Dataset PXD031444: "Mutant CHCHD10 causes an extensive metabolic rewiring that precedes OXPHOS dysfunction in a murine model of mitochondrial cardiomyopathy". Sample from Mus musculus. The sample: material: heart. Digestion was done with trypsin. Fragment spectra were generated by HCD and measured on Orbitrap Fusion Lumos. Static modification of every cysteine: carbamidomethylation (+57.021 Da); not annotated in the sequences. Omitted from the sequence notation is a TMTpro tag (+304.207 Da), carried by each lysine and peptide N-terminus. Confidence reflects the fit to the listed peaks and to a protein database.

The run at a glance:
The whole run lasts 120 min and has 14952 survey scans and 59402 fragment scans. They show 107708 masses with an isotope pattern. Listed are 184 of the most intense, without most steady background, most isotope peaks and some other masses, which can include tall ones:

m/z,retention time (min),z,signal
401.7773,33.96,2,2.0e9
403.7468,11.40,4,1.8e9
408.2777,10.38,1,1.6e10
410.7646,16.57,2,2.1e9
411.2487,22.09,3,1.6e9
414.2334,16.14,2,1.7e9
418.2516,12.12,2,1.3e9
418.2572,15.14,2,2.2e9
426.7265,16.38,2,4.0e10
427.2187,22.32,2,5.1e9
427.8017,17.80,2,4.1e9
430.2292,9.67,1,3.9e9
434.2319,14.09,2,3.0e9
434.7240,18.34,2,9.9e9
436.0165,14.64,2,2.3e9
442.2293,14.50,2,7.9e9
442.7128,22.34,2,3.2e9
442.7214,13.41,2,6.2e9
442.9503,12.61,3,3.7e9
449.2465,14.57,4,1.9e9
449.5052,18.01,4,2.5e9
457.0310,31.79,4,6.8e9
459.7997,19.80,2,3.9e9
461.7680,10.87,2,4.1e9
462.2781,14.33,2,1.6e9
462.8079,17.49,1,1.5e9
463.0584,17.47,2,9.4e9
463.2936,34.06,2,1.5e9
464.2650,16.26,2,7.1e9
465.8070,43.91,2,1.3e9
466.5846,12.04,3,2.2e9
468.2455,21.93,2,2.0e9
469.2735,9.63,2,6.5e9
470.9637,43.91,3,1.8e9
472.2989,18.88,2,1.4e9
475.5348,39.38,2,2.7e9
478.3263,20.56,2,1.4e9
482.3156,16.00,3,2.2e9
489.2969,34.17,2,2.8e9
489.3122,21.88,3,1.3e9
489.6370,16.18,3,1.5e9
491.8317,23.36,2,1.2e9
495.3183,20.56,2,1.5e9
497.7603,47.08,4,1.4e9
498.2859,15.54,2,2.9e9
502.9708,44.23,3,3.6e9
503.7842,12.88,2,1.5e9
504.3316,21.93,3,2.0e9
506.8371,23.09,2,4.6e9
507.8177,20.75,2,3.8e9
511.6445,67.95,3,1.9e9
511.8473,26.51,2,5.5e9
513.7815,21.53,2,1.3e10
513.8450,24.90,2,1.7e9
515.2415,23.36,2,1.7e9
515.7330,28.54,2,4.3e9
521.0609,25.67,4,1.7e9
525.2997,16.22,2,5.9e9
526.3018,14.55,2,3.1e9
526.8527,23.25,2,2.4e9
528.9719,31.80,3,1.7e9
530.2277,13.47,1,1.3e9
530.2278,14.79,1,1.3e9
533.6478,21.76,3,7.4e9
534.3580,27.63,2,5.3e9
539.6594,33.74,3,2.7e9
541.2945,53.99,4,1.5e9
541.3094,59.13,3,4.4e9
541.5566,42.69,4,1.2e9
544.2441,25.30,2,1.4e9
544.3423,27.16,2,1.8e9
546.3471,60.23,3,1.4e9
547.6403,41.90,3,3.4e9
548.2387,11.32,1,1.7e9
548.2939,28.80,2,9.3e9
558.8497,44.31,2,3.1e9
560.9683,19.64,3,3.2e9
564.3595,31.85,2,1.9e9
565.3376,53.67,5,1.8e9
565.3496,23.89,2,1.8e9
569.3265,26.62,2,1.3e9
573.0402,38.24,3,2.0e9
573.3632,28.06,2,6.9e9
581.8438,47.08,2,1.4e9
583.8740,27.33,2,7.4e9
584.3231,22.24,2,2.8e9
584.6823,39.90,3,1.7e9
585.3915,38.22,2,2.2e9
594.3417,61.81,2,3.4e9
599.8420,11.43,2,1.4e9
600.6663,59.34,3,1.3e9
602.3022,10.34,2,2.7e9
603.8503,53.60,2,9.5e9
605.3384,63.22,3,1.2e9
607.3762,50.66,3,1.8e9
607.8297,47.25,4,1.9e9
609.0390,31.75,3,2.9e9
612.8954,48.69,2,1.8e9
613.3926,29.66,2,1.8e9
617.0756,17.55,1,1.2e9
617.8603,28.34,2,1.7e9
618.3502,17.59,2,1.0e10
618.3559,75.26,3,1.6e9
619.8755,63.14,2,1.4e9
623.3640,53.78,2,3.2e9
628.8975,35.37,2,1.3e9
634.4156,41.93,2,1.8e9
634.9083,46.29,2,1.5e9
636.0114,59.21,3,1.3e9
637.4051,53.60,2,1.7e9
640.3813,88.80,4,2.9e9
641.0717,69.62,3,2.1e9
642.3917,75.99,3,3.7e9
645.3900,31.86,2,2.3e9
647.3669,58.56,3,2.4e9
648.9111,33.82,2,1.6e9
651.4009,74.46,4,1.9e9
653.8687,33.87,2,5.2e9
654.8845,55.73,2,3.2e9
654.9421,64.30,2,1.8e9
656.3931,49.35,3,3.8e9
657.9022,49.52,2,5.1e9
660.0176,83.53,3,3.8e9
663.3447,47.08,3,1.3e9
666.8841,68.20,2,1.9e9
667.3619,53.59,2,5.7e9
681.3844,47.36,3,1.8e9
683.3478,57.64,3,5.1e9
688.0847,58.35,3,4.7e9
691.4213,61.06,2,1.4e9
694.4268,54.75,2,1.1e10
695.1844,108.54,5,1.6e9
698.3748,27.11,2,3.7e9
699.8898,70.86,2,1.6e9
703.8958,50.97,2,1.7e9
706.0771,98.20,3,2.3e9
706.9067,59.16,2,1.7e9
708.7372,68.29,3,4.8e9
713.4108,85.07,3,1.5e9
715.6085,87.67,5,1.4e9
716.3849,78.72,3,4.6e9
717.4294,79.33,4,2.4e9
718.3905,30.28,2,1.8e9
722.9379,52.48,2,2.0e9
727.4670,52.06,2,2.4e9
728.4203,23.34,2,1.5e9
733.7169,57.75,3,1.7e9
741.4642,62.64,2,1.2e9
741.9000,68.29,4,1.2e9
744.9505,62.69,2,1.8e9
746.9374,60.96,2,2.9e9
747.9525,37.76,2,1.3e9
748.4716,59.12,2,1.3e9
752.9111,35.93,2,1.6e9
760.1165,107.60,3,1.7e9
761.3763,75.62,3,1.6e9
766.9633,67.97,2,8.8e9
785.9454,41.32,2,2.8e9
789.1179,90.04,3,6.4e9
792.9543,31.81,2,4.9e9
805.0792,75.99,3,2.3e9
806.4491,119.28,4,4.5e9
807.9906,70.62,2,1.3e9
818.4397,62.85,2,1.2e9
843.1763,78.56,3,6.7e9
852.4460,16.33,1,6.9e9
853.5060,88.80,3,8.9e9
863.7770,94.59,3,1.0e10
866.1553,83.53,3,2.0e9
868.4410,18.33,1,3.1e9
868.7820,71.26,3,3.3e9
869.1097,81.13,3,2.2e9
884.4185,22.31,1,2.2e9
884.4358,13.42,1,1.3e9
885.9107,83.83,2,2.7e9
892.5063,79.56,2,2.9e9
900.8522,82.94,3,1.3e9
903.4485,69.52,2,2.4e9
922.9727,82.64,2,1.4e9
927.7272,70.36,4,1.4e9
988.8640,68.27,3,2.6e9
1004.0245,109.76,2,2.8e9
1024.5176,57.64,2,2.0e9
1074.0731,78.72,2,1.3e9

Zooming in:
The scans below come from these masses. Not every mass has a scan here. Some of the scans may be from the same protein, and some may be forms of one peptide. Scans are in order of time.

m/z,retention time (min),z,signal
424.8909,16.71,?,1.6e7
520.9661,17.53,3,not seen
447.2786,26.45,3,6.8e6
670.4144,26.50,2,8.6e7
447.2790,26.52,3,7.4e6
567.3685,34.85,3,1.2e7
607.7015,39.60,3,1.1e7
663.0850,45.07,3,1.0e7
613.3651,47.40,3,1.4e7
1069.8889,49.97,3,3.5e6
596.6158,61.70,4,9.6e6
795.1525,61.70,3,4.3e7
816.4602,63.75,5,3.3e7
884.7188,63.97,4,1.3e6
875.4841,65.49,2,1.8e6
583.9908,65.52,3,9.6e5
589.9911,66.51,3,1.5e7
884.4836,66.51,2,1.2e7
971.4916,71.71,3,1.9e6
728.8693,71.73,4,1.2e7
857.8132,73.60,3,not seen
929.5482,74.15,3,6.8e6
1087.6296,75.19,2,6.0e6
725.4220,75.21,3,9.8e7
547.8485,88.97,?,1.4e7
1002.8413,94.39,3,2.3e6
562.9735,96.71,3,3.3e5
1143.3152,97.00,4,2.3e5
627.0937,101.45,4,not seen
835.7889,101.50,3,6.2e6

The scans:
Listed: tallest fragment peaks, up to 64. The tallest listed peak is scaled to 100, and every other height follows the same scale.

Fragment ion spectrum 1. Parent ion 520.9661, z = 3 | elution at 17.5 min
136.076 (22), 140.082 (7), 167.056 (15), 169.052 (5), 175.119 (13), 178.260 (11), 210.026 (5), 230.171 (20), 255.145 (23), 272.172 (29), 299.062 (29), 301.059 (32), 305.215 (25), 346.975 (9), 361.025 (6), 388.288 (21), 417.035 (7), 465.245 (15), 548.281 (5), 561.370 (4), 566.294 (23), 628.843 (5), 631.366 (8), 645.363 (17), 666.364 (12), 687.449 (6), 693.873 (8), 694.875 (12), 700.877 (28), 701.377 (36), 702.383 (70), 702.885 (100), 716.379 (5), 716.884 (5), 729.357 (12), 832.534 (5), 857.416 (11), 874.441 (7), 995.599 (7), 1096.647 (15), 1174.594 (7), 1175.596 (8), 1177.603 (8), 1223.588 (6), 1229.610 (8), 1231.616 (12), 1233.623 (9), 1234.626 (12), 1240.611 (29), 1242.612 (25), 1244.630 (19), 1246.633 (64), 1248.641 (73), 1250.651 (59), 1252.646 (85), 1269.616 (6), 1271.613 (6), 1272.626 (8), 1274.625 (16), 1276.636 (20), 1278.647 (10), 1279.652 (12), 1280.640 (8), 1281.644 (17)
Peptide: CTYQKPR
Assignment confidence: 99%
Next best: none close
Source protein: Laminin subunit alpha-2 (Lama2, Q60675)
Assignments:
immonium Y 136.08
y1 175.12
y2-NH3 255.15
y2 272.17
tag ion 305.22
b1 465.25
b2-H2O 548.28
b2 566.29
b5^2 645.36
y3-NH3 687.45
b3 729.36
y4 832.53
b4 857.42
y5 995.60
y6 1096.65

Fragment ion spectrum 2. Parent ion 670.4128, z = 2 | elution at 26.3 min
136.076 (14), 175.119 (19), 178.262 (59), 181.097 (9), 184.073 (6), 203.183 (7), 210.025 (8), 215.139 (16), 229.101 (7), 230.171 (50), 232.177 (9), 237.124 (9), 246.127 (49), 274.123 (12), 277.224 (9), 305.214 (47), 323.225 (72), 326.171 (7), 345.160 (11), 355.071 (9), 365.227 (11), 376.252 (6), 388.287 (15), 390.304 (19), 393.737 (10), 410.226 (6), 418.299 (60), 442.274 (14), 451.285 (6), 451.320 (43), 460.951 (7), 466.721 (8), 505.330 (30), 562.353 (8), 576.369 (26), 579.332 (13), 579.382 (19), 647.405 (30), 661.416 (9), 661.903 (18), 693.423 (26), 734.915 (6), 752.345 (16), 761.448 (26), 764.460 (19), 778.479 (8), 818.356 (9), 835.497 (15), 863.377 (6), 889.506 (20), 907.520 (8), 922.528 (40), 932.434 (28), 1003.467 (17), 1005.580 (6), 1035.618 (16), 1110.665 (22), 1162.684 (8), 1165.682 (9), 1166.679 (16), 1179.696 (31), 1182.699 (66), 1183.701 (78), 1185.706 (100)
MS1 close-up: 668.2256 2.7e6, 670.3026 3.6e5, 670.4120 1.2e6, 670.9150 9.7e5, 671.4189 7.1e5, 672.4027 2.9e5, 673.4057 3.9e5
Peptide: LSAANQK
Assignment confidence: 99%
Next best: none close
Source protein: Laminin subunit alpha-2 (Lama2, Q60675) (or a close relative)
Assignments:
tag ion 305.21
a1 390.30
b1 418.30
y1 451.32
b2 505.33
y2-NH3 562.35
b3 576.37
y2 579.38
b4 647.41
parent-NH3^2 661.90
y3 693.42
b5 761.45
y4 764.46
y5 835.50
b6 889.51
y6 922.53

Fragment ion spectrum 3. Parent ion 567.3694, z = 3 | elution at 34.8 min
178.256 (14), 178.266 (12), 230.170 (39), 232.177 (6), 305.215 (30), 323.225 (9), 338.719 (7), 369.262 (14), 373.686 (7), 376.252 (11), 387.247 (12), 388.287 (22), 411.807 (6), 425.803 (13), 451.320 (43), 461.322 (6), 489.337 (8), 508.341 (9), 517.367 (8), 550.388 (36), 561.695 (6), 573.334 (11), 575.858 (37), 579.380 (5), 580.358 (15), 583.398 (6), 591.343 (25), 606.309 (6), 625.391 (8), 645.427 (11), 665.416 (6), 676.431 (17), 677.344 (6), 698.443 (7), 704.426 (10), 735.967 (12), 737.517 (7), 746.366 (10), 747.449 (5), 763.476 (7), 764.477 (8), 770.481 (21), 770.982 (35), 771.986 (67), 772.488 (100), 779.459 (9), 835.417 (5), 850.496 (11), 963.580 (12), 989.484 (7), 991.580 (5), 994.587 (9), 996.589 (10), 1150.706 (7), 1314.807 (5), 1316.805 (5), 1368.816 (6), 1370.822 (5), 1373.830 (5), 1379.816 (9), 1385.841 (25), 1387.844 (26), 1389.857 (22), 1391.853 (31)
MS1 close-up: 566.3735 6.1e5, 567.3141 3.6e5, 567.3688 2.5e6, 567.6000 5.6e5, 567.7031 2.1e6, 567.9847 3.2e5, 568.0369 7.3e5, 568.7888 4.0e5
Peptide: KLANDVK
Assignment confidence: 99%
Next best: none close
Source protein: Laminin subunit alpha-2 (Lama2, Q60675)
Assignments:
tag ion 305.22
b1^2 369.26
b2^2 425.80
y1 451.32
b3^2 461.32
y2 550.39
parent-NH3^3 561.70
b5^2 575.86
b6^2 625.39
y3 665.42
b1 737.52
y4 779.46
y5 850.50
y6 963.58
b5 1150.71

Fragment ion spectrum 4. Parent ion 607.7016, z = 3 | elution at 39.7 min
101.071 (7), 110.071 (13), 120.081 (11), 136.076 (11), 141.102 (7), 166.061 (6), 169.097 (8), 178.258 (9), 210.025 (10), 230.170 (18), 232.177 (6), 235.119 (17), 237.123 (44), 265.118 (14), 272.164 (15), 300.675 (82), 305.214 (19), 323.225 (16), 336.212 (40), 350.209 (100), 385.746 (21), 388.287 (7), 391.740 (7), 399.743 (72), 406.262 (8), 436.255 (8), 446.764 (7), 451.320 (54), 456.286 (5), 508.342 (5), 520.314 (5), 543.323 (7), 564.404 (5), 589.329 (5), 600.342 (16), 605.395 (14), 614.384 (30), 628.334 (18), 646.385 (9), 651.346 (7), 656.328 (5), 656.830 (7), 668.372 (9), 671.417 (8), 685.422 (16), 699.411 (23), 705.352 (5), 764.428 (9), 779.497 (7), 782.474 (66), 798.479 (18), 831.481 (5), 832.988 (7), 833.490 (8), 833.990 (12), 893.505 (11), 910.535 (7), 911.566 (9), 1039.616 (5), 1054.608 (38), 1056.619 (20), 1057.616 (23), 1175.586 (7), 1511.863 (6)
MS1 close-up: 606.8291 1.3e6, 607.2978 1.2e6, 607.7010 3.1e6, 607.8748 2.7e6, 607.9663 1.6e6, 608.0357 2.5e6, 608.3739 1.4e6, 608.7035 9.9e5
Peptide: THGVVIQPAYK
Assignment confidence: 99%
Next best: none close
Source protein: OX-2 membrane glycoprotein (Cd200, O54901)
Assignments:
immonium Q 101.07
immonium H 110.07
immonium Y 136.08
PA-CO internal 141.10
PA internal 169.10
b2^2 272.16
b3^2 300.68
tag ion 305.21
b4^2 350.21
y4^2 391.74
b5^2 399.74
b1 406.26
y1 451.32
b6^2 456.29
b7^2 520.31
b2 543.32
b3 600.34
y2 614.38
a4 671.42
y3 685.42
b4 699.41
y4 782.47
b5 798.48
y5-NH3 893.51
y5 910.54
b6 911.57
b7 1039.62

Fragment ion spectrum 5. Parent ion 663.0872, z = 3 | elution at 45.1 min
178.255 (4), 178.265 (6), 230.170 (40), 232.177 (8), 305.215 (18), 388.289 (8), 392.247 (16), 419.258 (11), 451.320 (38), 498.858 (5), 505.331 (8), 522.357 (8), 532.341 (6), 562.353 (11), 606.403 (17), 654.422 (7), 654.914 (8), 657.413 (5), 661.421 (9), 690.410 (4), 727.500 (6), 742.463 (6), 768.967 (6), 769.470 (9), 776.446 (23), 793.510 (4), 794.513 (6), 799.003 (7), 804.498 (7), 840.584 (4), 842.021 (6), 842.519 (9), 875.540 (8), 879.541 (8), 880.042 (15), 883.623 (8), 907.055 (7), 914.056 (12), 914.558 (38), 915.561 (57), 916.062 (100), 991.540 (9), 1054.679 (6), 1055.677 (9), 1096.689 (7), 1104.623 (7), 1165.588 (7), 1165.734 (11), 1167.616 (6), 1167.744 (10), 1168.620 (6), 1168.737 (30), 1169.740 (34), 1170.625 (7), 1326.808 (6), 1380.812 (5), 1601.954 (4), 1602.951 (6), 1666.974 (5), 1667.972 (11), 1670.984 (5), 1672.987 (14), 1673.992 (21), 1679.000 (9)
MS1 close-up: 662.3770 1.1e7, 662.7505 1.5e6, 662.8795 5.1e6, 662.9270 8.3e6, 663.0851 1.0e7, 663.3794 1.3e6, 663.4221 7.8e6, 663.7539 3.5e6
Peptide: SLGVDSQIKK
Assignment confidence: 99%
Next best: none close
Source protein: Phospholipase A-2-activating protein (Plaa, P27612)
Assignments:
tag ion 305.22
b1 392.25
y1 451.32
y3^2 498.86
b2 505.33
b3 562.35
y5^2 606.40
y6-H2O^2 654.91
parent-NH3^3 657.41
b4 661.42
b9^2 768.97
b9^2 13C 769.47
b5 776.45
y2 883.62
b7 991.54
b8 1104.62

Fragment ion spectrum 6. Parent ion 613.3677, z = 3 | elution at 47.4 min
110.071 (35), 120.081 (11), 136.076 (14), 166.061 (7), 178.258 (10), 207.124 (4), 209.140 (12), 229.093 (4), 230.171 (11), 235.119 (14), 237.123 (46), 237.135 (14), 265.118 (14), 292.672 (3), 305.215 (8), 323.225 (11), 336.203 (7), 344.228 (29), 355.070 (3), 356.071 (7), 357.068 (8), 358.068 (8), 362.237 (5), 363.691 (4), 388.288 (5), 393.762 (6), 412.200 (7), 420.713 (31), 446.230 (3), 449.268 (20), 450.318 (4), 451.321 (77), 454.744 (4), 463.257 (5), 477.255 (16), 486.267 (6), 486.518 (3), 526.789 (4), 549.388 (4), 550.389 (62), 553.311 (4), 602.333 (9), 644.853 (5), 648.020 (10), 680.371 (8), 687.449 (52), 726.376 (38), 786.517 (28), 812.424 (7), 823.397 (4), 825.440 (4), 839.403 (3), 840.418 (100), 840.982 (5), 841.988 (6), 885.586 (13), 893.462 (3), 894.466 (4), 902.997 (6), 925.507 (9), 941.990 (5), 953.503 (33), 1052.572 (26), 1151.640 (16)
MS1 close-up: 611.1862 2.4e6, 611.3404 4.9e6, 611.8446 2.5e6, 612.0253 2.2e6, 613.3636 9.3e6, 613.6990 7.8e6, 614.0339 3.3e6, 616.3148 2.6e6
Peptide: GSYNNIVVHVK
Assignment confidence: 99%
Next best: none close
Source protein: Laminin subunit alpha-2 (Lama2, Q60675)
Assignments:
immonium H 110.07
immonium Y 136.08
VH-CO internal 209.14
NN internal 229.09
VH internal 237.14
tag ion 305.22
VVH internal 336.20
y3^2 344.23
b1 362.24
y4^2 393.76
b2 449.27
y1 451.32
y2 550.39
b9^2 644.85
y3 687.45
b4 726.38
y4 786.52
a5 812.42
b5-NH3 823.40
b5 840.42
y5 885.59
a6 925.51
b6 953.50
b7 1052.57
b8 1151.64

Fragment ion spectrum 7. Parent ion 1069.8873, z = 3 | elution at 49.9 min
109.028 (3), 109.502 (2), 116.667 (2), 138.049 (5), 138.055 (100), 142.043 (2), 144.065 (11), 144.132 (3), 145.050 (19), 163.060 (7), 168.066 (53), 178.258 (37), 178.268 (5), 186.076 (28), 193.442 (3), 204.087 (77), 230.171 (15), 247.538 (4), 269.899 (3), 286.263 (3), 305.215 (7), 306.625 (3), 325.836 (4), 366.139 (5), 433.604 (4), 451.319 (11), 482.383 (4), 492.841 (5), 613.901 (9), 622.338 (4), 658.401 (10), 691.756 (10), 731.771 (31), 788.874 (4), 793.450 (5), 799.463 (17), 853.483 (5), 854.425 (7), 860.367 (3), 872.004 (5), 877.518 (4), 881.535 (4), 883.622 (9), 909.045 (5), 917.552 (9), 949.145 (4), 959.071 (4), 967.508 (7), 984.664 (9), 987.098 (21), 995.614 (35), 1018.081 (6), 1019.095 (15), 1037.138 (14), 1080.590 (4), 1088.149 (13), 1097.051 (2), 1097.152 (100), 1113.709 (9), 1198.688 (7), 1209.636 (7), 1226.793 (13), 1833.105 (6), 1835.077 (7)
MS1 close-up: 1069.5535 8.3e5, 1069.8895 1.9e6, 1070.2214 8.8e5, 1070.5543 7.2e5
Peptide: N[Glycan:HexNAc2Hex5]MTILETKK at M+1
Assignment confidence: 90%
Next best: none close
Source protein: Laminin subunit alpha-2 (Lama2, Q60675)
Assignments:
HexNAc fragment oxonium 138.06
HexNAc fragment oxonium 144.07
HexNAc-2H2O oxonium 168.07
HexNAc-H2O oxonium 186.08
HexNAc oxonium 204.09
tag ion 305.22
HexHexNAc oxonium 366.14
y1 451.32
y3^2 492.84
y5^2 613.90
Y1^3 731.77
Y2^3 799.46
Y3^3 853.48
b5 877.52
y2 883.62
y3 984.66
Y0^2 995.61
Y1^2 1097.15
y4 1113.71
Y2^2 1198.69
y5 1226.79

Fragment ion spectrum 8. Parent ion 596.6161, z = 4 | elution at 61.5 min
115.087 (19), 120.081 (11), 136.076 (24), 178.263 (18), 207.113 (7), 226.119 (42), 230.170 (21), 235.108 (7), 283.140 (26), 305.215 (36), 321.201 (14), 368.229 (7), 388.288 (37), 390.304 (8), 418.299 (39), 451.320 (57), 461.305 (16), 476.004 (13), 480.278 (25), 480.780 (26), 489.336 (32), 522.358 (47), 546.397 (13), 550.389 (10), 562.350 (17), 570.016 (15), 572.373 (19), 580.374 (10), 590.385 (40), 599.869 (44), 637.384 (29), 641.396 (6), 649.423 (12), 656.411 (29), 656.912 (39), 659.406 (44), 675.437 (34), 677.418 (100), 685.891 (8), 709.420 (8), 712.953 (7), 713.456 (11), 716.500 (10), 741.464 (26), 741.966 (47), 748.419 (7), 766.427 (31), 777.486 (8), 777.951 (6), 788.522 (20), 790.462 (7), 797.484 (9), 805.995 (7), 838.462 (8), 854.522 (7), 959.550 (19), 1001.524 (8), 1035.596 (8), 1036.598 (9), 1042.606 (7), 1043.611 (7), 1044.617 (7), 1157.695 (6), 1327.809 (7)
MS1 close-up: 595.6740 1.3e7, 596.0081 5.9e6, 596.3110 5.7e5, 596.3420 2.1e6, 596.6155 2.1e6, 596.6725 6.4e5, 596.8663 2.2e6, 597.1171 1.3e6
Peptide: LATSPQGLLKEDAK
Assignment confidence: 99%
Next best: none close
Source protein: Laminin subunit alpha-2 (Lama2, Q60675)
Assignments:
PQ internal 226.12
PQG internal 283.14
tag ion 305.22
a1 390.30
b1 418.30
y1 451.32
b2 489.34
y2 522.36
LK internal 546.40
KE internal 562.35
b3-H2O 572.37
b3 590.39
y5^2 599.87
y3 637.38
a4 649.42
y6^2 656.41
y6^2 13C 656.91
b4-H2O 659.41
LKE internal 675.44
b4 677.42
y7^2 712.95
y7^2 13C 713.46
GLLK internal 716.50
y8^2 741.46
y4-H2O 748.42
y4 766.43
LLKE internal 788.52
LKED internal 790.46
b7 959.55

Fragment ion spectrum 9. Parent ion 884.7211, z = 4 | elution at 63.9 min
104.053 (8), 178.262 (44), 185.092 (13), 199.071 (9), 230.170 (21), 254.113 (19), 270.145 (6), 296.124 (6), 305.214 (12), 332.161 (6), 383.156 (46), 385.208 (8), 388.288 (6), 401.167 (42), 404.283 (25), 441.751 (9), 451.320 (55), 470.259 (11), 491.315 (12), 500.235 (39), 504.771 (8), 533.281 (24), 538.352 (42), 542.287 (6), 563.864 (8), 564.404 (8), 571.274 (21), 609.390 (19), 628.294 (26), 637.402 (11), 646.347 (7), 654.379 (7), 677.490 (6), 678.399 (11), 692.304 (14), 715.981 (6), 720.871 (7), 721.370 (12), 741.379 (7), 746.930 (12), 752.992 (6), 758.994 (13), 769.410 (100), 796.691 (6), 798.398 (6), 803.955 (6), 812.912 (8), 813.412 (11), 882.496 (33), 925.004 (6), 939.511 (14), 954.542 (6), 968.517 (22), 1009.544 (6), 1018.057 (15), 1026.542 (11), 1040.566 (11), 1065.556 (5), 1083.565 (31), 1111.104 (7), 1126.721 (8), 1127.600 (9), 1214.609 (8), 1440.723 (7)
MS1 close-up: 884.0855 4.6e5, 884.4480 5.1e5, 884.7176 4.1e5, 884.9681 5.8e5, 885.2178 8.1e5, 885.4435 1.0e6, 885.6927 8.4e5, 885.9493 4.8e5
Peptide: VSYDLGSGMTSVVSNQNHNDGKWK
Assignment confidence: 99%
Next best: none close
Source protein: Laminin subunit alpha-2 (Lama2, Q60675)
Assignments:
immonium M 104.05
tag ion 305.21
b1 404.28
y1 451.32
b2 491.32
y4^2 563.86
y2 637.40
b3 654.38
y6^2 678.40
y21^4 721.37
y7^2 746.93
b4 769.41
y8^2 803.96
b5 882.50
y10^2 925.00
b6 939.51
y11^2 968.52
y12-NH3^2 1009.54
y12^2 1018.06
b7 1026.54
b8-H2O 1065.56
b8 1083.57
y14^2 1111.10
y4 1126.72
b9 1214.61

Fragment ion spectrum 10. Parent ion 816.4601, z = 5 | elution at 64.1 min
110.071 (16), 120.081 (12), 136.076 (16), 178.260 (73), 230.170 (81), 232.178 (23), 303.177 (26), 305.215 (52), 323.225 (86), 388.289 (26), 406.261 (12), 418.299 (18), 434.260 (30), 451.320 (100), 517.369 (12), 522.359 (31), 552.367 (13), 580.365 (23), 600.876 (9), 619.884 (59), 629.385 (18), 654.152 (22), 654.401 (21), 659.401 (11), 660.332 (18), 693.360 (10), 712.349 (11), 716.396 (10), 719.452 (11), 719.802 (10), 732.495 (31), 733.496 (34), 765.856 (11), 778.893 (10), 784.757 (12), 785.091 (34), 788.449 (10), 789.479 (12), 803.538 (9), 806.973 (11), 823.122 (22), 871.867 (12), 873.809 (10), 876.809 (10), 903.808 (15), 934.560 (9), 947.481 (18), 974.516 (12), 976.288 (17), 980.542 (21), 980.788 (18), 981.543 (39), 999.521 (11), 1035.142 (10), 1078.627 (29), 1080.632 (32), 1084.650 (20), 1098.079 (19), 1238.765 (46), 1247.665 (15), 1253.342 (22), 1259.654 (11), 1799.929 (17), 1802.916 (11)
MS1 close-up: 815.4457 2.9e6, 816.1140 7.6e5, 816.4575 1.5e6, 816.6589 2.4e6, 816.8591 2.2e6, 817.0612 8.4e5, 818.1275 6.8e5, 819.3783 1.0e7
Peptide: unknown

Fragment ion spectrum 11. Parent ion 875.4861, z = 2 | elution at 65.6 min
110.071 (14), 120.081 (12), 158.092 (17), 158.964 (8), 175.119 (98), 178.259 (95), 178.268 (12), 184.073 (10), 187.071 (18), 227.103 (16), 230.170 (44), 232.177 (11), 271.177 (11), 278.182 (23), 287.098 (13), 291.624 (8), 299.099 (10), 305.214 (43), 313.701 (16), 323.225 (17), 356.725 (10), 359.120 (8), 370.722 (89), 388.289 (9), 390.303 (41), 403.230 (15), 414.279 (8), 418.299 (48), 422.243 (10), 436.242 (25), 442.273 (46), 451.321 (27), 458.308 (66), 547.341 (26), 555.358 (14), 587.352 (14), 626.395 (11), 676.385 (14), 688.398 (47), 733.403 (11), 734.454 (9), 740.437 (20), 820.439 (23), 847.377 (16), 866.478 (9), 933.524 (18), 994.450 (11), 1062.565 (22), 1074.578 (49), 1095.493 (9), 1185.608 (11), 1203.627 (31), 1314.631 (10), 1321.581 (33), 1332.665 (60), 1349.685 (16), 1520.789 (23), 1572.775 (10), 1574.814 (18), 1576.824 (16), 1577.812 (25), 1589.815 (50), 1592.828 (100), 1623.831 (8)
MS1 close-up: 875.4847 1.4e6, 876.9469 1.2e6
Peptide: IEEGSLETEGLLR
Assignment confidence: 99%
Next best: none close
Source protein: Rho GTPase-activating protein 18 (Arhgap18, Q8K0Q5)
Assignments:
y1-NH3 158.09
y1 175.12
y2-NH3 271.18
tag ion 305.21
a1 390.30
b1 418.30
y4 458.31
b2 547.34
y5 587.35
b3 676.39
y6 688.40
b4 733.40
b5 820.44
parent-H2O^2 866.48
b6 933.52
b7 1062.57
y10 1074.58
y11-H2O 1185.61
y11 1203.63
y12 1332.67
b10 1349.69
Likely also present: HLANMMGEDPETFAEEDIDR, charge 3, m/z 875.40; its peaks: y3 403.23, b2 555.36, b3 626.40, b4 740.44, y7 847.38, y8 994.45, y9 1095.49

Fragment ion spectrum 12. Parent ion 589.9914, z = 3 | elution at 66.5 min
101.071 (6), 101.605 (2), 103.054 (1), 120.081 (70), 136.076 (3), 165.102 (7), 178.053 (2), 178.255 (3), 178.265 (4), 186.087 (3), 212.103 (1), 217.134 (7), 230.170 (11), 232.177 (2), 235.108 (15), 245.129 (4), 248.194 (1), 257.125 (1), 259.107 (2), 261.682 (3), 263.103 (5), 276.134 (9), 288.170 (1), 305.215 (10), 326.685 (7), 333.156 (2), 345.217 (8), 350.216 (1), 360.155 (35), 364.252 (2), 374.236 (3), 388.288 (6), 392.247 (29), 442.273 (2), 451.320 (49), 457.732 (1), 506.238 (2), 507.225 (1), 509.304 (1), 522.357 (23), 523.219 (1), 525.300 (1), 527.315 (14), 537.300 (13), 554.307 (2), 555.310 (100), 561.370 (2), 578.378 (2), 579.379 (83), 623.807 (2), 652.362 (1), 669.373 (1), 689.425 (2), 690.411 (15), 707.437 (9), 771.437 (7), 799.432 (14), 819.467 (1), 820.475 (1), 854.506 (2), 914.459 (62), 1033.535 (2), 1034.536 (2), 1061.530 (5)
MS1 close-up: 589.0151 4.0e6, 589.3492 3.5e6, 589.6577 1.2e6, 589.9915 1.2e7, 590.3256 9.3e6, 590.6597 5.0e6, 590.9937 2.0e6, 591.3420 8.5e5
Peptide: SYPFDFQGAK
Assignment confidence: 99%
Next best: none close
Source protein: Ectonucleoside triphosphate diphosphohydrolase 1 (Entpd1, P55772)
Assignments:
immonium Q 101.07
immonium F 120.08
immonium Y 136.08
QG internal 186.09
PF-CO internal 217.13
FD-CO internal 235.11
PF internal 245.13
QGA internal 257.13
y2^2 261.68
FD internal 263.10
FQ internal 276.13
tag ion 305.22
FQG internal 333.16
PFD internal 360.16
a1 364.25
b1 392.25
y1 451.32
PFDF internal 507.23
y2 522.36
YPFD internal 523.22
a2 527.32
b2-H2O 537.30
b2 555.31
y3-H2O 561.37
y3 579.38
b3 652.36
y4-H2O 689.43
y4-NH3 690.41
y4 707.44
a4 771.44
b4 799.43
y5 854.51
b5 914.46
a6 1033.54
a6 13C 1034.54
b6 1061.53

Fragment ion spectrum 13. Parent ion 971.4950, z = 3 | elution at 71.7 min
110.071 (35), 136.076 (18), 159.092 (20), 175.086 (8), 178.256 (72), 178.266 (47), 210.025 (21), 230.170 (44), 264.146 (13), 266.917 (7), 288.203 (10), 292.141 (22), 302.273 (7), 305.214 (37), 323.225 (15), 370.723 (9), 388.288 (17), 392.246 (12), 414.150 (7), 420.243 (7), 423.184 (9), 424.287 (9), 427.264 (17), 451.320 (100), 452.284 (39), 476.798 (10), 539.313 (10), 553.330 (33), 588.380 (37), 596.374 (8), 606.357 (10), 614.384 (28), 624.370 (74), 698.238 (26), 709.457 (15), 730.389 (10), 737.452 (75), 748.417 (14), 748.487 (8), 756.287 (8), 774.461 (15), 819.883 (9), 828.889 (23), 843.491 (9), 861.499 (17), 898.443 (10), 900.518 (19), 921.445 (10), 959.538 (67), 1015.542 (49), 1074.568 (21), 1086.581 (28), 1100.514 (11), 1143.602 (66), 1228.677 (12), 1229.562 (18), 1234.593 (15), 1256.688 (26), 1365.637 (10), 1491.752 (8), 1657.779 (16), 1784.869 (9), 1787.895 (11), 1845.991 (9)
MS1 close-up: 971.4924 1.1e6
Peptide: FTAIYDAGIPGHMCN[Deamidated]GQWHK
Assignment confidence: 90%
Next best: none close
Source protein: Laminin subunit alpha-2 (Lama2, Q60675)
Assignments:
immonium H 110.07
immonium Y 136.08
immonium W 159.09
PGH internal 292.14
tag ion 305.21
PGHM internal 423.18
a1 424.29
y1 451.32
b1 452.28
b2 553.33
y2 588.38
a3 596.37
b3-H2O 606.36
b3 624.37
PGHMCN[Deamidated] internal 698.24
a4 709.46
b4 737.45
y3 774.46
y11^2 828.89
b5 900.52
y5 959.54
b6 1015.54
y6 1074.57
b7 1086.58
b8 1143.60
y7 1234.59
b9 1256.69
y8 1365.64

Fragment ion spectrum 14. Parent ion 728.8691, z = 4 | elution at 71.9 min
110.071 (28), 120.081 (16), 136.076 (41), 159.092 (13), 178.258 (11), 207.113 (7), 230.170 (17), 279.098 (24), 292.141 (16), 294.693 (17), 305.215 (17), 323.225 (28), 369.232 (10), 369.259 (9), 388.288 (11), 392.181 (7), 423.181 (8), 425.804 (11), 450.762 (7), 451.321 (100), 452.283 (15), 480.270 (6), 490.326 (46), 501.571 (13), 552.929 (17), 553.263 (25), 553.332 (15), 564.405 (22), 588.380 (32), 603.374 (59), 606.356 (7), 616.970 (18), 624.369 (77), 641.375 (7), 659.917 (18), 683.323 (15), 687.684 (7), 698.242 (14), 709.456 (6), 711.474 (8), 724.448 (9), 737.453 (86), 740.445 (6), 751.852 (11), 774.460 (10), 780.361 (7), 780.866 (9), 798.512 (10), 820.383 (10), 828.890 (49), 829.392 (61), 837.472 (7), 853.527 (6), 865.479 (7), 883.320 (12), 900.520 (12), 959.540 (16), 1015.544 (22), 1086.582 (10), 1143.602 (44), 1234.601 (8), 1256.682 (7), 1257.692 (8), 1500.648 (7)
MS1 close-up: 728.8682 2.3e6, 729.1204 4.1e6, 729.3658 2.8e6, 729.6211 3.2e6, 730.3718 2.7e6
The same neutral mass as scan 13, in a different charge state and at about the same time. The peaks in common include scan 13's b8, b9, y1, y2, y3, y5, y7 and y11^2.
Peptide: FTAIYDAGIPGHMCN[Deamidated]GQWHK
Assignment confidence: 99%
Next best: none close
Source protein: Laminin subunit alpha-2 (Lama2, Q60675)
Assignments:
immonium H 110.07
immonium F 120.08
immonium Y 136.08
immonium W 159.09
YD internal 279.10
PGH internal 292.14
y2^2 294.69
tag ion 305.22
IYD internal 392.18
PGHM internal 423.18
y1 451.32
b1 452.28
y5^2 480.27
y9^3 501.57
y11^3 552.93
y11^3 13C 553.26
b2 553.33
y2 588.38
b3-H2O 606.36
b3 624.37
y8^2 683.32
PGHMCN[Deamidated] internal 698.24
a4 709.46
b4 737.45
y9^2 751.85
y3 774.46
y10^2 780.36
y10^2 13C 780.87
y11-NH3^2 820.38
y11^2 828.89
y11^2 13C 829.39
b5 900.52
y5 959.54
b6 1015.54
b7 1086.58
b8 1143.60
y7 1234.60
b9 1256.68
b9 13C 1257.69

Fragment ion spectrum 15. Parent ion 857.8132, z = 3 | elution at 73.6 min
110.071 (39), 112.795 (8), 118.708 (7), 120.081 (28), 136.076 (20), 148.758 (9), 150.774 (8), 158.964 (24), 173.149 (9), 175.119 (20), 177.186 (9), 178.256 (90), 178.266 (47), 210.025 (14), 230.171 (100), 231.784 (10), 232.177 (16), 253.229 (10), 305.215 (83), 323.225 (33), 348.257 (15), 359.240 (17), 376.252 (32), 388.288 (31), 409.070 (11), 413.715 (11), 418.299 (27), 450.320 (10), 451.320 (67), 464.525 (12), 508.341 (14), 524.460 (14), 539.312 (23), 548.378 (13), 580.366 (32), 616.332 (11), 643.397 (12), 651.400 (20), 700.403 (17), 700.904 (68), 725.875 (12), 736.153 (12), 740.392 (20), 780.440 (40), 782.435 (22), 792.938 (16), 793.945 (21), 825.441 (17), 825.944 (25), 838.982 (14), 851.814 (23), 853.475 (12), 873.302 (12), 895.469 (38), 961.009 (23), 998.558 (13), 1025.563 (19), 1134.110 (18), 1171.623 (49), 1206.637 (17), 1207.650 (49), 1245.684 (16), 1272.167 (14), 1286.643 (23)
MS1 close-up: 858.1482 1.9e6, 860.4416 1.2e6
Peptide: AYSNIKDYIDEAEK
Assignment confidence: 99%
Next best: none close
Source protein: Laminin subunit alpha-2 (Lama2, Q60675)
Assignments:
immonium Y 136.08
tag ion 305.22
a1 348.26
b1 376.25
y1 451.32
b2 539.31
y2 580.37
b6^2 643.40
y3 651.40
b7^2 700.90
b4 740.39
y4 780.44
b8^2 782.44
b9^2 838.98
parent-H2O^3 851.81
b5 853.48
y5 895.47
b11^2 961.01
y7 1171.62
y8 1286.64

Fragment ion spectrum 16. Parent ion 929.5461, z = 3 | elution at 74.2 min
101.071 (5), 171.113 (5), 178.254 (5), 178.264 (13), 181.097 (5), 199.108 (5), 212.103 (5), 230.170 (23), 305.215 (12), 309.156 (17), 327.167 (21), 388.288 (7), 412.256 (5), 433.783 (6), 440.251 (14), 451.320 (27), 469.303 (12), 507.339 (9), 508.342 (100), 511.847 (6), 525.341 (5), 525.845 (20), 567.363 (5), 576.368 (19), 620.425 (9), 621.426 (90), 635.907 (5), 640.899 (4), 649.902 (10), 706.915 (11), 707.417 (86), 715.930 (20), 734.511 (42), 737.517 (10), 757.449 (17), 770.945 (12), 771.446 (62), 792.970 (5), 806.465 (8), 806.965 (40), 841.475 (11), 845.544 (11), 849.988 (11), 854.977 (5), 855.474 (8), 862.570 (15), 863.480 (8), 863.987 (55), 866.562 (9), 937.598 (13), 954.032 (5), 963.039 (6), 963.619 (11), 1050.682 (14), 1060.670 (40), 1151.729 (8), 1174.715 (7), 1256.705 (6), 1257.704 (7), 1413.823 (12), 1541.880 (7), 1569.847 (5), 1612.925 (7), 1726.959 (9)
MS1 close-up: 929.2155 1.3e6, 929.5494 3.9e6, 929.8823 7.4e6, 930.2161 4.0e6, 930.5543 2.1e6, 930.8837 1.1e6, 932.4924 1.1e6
Peptide: KEALTFDQANPTQILGK
Assignment confidence: 99%
Next best: none close
Source protein: Phospholipase A-2-activating protein (Plaa, P27612)
Assignments:
immonium Q 101.07
LG internal 171.11
PT-H2O internal 181.10
PT internal 199.11
NP internal 212.10
tag ion 305.22
PTQ-H2O internal 309.16
PTQ internal 327.17
QILG internal 412.26
b2^2 433.78
PTQI internal 440.25
y1 451.32
b3^2 469.30
y2 508.34
b4^2 525.85
b5-H2O^2 567.36
b5^2 576.37
y3 621.43
b6-H2O^2 640.90
b6^2 649.90
b7^2 707.42
y4 734.51
b1 737.52
b8^2 771.45
b9^2 806.97
y5-NH3 845.54
b10-H2O^2 854.98
b10-NH3^2 855.47
y5 862.57
b10^2 863.99
b2 866.56
b3 937.60
b12-H2O^2 954.03
b12^2 963.04
y6 963.62
b4 1050.68
y7 1060.67
b5 1151.73
y8 1174.72
b7 1413.82
b8 1541.88
b9 1612.93
b10 1726.96

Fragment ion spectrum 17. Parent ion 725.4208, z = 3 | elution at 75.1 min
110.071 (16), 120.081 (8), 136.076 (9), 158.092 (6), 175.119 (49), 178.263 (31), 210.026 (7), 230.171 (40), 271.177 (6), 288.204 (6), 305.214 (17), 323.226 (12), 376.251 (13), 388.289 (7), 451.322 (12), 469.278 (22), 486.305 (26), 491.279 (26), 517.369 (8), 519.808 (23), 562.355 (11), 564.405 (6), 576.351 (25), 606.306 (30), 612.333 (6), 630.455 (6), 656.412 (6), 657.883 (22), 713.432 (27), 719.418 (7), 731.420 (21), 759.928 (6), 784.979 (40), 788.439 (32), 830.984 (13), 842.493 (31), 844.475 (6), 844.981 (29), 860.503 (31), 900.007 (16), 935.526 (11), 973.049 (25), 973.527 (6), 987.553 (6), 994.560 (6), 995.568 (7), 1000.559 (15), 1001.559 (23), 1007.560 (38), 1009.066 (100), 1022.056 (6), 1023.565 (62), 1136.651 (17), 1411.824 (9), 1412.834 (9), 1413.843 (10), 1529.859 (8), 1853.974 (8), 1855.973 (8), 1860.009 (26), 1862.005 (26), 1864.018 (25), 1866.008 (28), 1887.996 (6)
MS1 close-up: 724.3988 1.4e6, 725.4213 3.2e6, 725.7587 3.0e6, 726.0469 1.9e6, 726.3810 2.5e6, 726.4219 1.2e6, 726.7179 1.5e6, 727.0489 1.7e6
Peptide: ADDKIYFGGLPTLR
Assignment confidence: 99%
Next best: none close
Source protein: Laminin subunit alpha-2 (Lama2, Q60675)
Assignments:
immonium F 120.08
immonium Y 136.08
y1-NH3 158.09
y1 175.12
y2-NH3 271.18
y2 288.20
tag ion 305.21
b1 376.25
y4-NH3 469.28
y4 486.31
b2 491.28
b4^2 519.81
b5^2 576.35
b3 606.31
y6 656.41
b6^2 657.88
y7 713.43
parent-H2O^3 719.42
b7^2 731.42
b8^2 759.93
y11^2 784.98
b9^2 788.44
y12^2 842.49
b10^2 844.98
y8 860.50
y13^2 900.01
b12-NH3^2 935.53
y9 1023.57
y10 1136.65

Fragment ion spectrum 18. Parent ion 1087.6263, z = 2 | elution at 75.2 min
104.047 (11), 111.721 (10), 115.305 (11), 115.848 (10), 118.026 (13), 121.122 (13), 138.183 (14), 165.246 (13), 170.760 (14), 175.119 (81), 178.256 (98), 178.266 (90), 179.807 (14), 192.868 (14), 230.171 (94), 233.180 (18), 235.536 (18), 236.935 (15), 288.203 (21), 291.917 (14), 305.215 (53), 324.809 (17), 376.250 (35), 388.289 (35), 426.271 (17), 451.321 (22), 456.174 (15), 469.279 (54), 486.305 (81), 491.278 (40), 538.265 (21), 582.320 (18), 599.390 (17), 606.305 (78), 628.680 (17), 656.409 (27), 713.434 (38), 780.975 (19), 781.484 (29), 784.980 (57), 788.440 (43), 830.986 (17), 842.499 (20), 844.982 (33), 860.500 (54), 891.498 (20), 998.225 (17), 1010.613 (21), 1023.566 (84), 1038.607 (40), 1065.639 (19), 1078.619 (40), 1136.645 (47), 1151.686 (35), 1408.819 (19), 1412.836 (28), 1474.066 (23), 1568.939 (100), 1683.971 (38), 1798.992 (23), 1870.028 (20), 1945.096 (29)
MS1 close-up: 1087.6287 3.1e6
The same neutral mass as scan 17, at another charge and at about the same time. The peaks in common include scan 17's y4, y6, y7, y8, y9, y10, y11^2 and y12^2.
Peptide: ADDKIYFGGLPTLR
Assignment confidence: 99%
Next best: none close
Source protein: Laminin subunit alpha-2 (Lama2, Q60675)
Assignments:
y1 175.12
y2 288.20
tag ion 305.22
b1 376.25
y4-NH3 469.28
y4 486.31
b2 491.28
y5 599.39
b3 606.31
y6 656.41
y7 713.43
y11^2 784.98
b9^2 788.44
y12^2 842.50
b10^2 844.98
y8 860.50
y13-NH3^2 891.50
a4 1010.61
y9 1023.57
b4 1038.61
parent-H2O^2 1078.62
y10 1136.65
b5 1151.69
y11 1568.94
y12 1683.97
y13 1798.99
b12-NH3 1870.03

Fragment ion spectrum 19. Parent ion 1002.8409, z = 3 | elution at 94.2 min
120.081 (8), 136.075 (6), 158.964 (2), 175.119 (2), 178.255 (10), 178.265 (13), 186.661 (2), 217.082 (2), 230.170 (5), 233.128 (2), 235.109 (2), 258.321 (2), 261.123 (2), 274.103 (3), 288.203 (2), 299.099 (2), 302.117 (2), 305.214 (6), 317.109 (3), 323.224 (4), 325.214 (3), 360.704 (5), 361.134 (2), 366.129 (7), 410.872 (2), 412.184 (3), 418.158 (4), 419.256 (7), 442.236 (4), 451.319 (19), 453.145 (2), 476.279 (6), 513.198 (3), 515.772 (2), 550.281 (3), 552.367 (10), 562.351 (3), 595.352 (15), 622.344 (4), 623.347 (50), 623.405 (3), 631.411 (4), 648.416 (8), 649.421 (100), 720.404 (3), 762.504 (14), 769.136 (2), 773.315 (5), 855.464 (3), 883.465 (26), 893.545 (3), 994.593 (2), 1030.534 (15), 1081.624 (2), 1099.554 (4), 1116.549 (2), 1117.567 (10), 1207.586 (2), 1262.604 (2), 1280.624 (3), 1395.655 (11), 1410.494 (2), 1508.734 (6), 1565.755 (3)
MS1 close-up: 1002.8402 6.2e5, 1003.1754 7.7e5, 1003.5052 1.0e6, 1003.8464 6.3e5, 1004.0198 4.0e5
Peptide: NGFPYFSYDLGSGDTSTMIPTK
Assignment confidence: 99%
Next best: none close
Source protein: Laminin subunit alpha-2 (Lama2, Q60675)
Assignments:
immonium F 120.08
immonium Y 136.08
DT internal 217.08
PY-CO internal 233.13
FS internal 235.11
PY internal 261.12
GDT internal 274.10
tag ion 305.21
GSGD internal 317.11
y3^2 325.21
SGDT internal 361.13
SYD internal 366.13
b1 419.26
y1 451.32
b2 476.28
FSYD internal 513.20
y2 552.37
a3 595.35
b3 623.35
y3-H2O 631.41
y3 649.42
b4 720.40
y4 762.50
PYFSYD internal 773.32
a5 855.46
b5 883.47
y5 893.55
y6 994.59
b6 1030.53
y7 1081.62
b7-H2O 1099.55
b7 1117.57
b8 1280.62
b9 1395.66
b10 1508.73
b11 1565.76

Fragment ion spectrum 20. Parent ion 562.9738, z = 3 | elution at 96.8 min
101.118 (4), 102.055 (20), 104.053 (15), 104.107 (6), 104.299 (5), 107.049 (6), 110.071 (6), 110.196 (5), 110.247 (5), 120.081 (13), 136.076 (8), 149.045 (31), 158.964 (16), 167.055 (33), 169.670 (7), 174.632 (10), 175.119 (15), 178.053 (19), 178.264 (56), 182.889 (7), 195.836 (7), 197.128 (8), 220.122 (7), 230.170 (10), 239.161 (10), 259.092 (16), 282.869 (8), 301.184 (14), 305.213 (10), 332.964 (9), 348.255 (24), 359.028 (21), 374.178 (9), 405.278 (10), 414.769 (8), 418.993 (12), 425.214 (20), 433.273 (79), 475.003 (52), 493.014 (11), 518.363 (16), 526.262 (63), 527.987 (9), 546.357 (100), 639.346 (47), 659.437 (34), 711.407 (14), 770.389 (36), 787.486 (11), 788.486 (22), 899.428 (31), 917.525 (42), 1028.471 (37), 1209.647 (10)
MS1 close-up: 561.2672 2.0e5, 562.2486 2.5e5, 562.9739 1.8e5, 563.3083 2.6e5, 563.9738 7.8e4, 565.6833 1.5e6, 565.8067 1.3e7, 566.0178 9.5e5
Peptide: QLLEEMLTSYR
Assignment confidence: 99%
Next best: none close
Source protein: Protein phosphatase 1B (Ppm1b, Q99NF7)
Assignments:
immonium E 102.06
immonium M 104.05
immonium Y 136.08
y1 175.12
EE internal 259.09
tag ion 305.21
a1 405.28
y3 425.21
b1 433.27
a2 518.36
y4 526.26
b2 546.36
y5 639.35
b3 659.44
y6 770.39
b4 788.49
y7 899.43
b5 917.53
y8 1028.47

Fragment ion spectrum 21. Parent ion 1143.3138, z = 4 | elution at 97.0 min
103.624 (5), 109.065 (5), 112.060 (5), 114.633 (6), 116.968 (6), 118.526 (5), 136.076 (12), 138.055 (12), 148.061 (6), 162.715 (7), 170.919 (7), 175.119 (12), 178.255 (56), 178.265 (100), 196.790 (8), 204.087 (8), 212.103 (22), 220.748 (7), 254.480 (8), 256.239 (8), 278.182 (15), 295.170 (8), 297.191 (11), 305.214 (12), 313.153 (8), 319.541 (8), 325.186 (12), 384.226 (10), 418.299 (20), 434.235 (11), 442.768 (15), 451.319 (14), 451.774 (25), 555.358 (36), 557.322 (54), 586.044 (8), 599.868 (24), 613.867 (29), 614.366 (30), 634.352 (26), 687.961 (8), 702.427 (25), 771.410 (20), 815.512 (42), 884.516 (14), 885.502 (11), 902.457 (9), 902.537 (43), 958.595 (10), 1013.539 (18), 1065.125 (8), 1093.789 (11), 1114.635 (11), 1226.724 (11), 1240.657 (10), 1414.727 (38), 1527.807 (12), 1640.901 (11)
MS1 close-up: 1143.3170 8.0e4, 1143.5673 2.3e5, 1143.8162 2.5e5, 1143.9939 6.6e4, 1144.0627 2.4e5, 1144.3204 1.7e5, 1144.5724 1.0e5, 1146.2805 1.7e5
Peptide: IHFISPNIYCCGAGTAADTDMTTQLISSNLELHSLTTGR
Assignment confidence: 90%
Next best: none close
Source protein: Proteasome subunit beta type-7 (Psmb7, P70195)
Assignments:
immonium Y 136.08
y1 175.12
PN internal 212.10
b2^2 278.18
tag ion 305.21
PNI internal 325.19
b1 418.30
y4 434.24
b5-H2O^2 442.77
b5^2 451.77
b2 555.36
b7^2 557.32
b8^2 613.87
b8^2 13C 614.37
y6 634.35
b3 702.43
y7 771.41
b4 815.51
b5 902.54
y9 1013.54
b8 1226.72
y11 1240.66
y13 1414.73
y14 1527.81
y15 1640.90

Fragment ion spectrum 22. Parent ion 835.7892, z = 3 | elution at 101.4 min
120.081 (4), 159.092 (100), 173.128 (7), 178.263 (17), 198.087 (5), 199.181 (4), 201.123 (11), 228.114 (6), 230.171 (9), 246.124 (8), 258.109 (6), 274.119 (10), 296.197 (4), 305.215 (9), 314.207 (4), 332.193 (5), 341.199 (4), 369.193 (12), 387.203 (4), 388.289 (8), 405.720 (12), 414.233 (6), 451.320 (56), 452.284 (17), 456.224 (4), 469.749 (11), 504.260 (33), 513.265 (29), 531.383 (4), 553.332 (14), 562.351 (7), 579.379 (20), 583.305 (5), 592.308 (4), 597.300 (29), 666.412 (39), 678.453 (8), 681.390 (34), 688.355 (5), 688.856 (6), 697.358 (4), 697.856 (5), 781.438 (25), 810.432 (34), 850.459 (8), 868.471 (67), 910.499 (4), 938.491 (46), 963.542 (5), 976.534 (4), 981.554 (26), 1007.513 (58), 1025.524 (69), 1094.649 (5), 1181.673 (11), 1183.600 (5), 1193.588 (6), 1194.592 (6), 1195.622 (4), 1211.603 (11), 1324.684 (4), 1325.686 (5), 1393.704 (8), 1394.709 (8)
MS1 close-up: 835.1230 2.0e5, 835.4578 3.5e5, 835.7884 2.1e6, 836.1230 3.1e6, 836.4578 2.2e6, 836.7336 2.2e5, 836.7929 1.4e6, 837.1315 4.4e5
Peptide: FTQEQSWLSLISDSQK
Assignment confidence: 99%
Next best: none close
Source protein: Ectonucleoside triphosphate diphosphohydrolase 1 (Entpd1, P55772)
Assignments:
immonium F 120.08
immonium W 159.09
LS-CO internal 173.13
LS internal 201.12
SW-CO internal 246.12
QE internal 258.11
SW internal 274.12
LSL-H2O internal 296.20
tag ion 305.22
LSL internal 314.21
SWL-H2O internal 369.19
SWL internal 387.20
y1 451.32
b1 452.28
b2 553.33
y2-NH3 562.35
y2 579.38
y3 666.41
b3 681.39
y4 781.44
b4 810.43
y5-H2O 850.46
y5 868.47
a5 910.50
b5 938.49
y6-H2O 963.54
y6 981.55
b6-H2O 1007.51
b6 1025.52
y7 1094.65
y8 1181.67
a7 1183.60
b7-H2O 1193.59
b7-H2O 13C 1194.59
b7 1211.60
b8 1324.68
b8 13C 1325.69
b9-H2O 1393.70
b9-H2O 13C 1394.71

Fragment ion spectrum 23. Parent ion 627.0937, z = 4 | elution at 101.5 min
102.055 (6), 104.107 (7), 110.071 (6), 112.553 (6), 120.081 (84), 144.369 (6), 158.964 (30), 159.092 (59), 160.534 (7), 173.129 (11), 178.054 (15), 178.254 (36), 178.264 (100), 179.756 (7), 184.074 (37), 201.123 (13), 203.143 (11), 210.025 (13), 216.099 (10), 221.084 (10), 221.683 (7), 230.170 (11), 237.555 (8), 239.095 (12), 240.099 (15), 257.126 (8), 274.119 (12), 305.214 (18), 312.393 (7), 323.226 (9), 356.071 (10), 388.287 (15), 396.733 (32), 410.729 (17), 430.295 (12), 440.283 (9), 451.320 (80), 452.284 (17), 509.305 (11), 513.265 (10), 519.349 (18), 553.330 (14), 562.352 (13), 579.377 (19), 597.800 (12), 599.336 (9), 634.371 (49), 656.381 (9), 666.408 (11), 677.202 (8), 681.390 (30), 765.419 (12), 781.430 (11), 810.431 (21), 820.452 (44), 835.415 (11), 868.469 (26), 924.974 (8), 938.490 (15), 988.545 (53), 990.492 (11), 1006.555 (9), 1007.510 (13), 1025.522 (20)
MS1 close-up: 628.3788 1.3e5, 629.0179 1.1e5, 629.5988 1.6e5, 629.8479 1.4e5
Same neutral mass as scan 22, at another charge and at about the same time. The peaks in common include that scan's b4, b5, b6, y1, y2, y3, y4 and y5.
Peptide: FTQEQSWLSLISDSQK
Assignment confidence: 99%
Next best: none close
Source protein: Ectonucleoside triphosphate diphosphohydrolase 1 (Entpd1, P55772)
Assignments:
immonium E 102.06
immonium F 120.08
immonium W 159.09
tag ion 305.21
y1 451.32
b1 452.28
b2 553.33
y2-NH3 562.35
y2 579.38
y3 666.41
b3 681.39
y4 781.43
b4 810.43
y5 868.47
b5 938.49
b6-H2O 1007.51
b6 1025.52

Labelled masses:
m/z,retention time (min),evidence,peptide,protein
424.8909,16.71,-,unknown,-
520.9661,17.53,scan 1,CTYQKPR,Lama2
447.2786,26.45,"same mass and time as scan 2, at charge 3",LSAANQK,Lama2 (or a close relative)
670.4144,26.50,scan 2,LSAANQK,Lama2 (or a close relative)
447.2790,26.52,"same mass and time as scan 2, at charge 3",LSAANQK,Lama2 (or a close relative)
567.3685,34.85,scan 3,KLANDVK,Lama2
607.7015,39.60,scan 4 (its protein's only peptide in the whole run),THGVVIQPAYK,Cd200 (rests on one peptide)
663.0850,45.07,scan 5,SLGVDSQIKK,Plaa
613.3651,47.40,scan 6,GSYNNIVVHVK,Lama2
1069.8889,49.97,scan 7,N[Glycan:HexNAc2Hex5]MTILETKK at M+1,Lama2
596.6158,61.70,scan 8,LATSPQGLLKEDAK,Lama2
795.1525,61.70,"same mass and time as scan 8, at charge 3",LATSPQGLLKEDAK,Lama2
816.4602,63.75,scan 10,unknown,-
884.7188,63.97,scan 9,VSYDLGSGMTSVVSNQNHNDGKWK,Lama2
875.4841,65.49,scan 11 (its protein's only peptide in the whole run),IEEGSLETEGLLR,Arhgap18 (rests on one peptide)
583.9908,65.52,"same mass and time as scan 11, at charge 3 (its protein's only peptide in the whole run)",IEEGSLETEGLLR,Arhgap18 (rests on one peptide)
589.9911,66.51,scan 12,SYPFDFQGAK,Entpd1
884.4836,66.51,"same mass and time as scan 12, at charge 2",SYPFDFQGAK,Entpd1
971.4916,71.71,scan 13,FTAIYDAGIPGHMCN[Deamidated]GQWHK,Lama2
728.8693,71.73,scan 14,FTAIYDAGIPGHMCN[Deamidated]GQWHK,Lama2
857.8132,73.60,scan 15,AYSNIKDYIDEAEK,Lama2
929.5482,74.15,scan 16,KEALTFDQANPTQILGK,Plaa
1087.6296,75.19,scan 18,ADDKIYFGGLPTLR,Lama2
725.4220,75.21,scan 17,ADDKIYFGGLPTLR,Lama2
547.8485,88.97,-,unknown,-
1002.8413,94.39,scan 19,NGFPYFSYDLGSGDTSTMIPTK,Lama2
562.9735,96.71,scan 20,QLLEEMLTSYR,Ppm1b
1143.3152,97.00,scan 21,IHFISPNIYCCGAGTAADTDMTTQLISSNLELHSLTTGR,Psmb7
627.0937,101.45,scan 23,FTQEQSWLSLISDSQK,Entpd1
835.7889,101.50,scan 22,FTQEQSWLSLISDSQK,Entpd1

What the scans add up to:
- Scans 1, 2, 3, 6, 7, 8, 9, 13, 14, 15, 17, 18 and 19: 11 peptides of Laminin subunit alpha-2 (Lama2, Q60675). These scans cover residues 1799-1814, 1923-1936, 1951-1964, 1979-1985, 2161-2171, 2396-2419, 2460-2473, 2706-2712, 2816-2837 and 3004-3023 of its 3118 residues. 1 of the peptides could also come from a close relative.
- Scans 5 and 16: 2 peptides of Phospholipase A-2-activating protein (Plaa, P27612). These scans cover residues 538-554 and 764-773 of its 794 residues.
- Scans 12, 22 and 23: 2 peptides of Ectonucleoside triphosphate diphosphohydrolase 1 (Entpd1, P55772). These scans cover residues 158-167 and 189-204 of its 510 residues.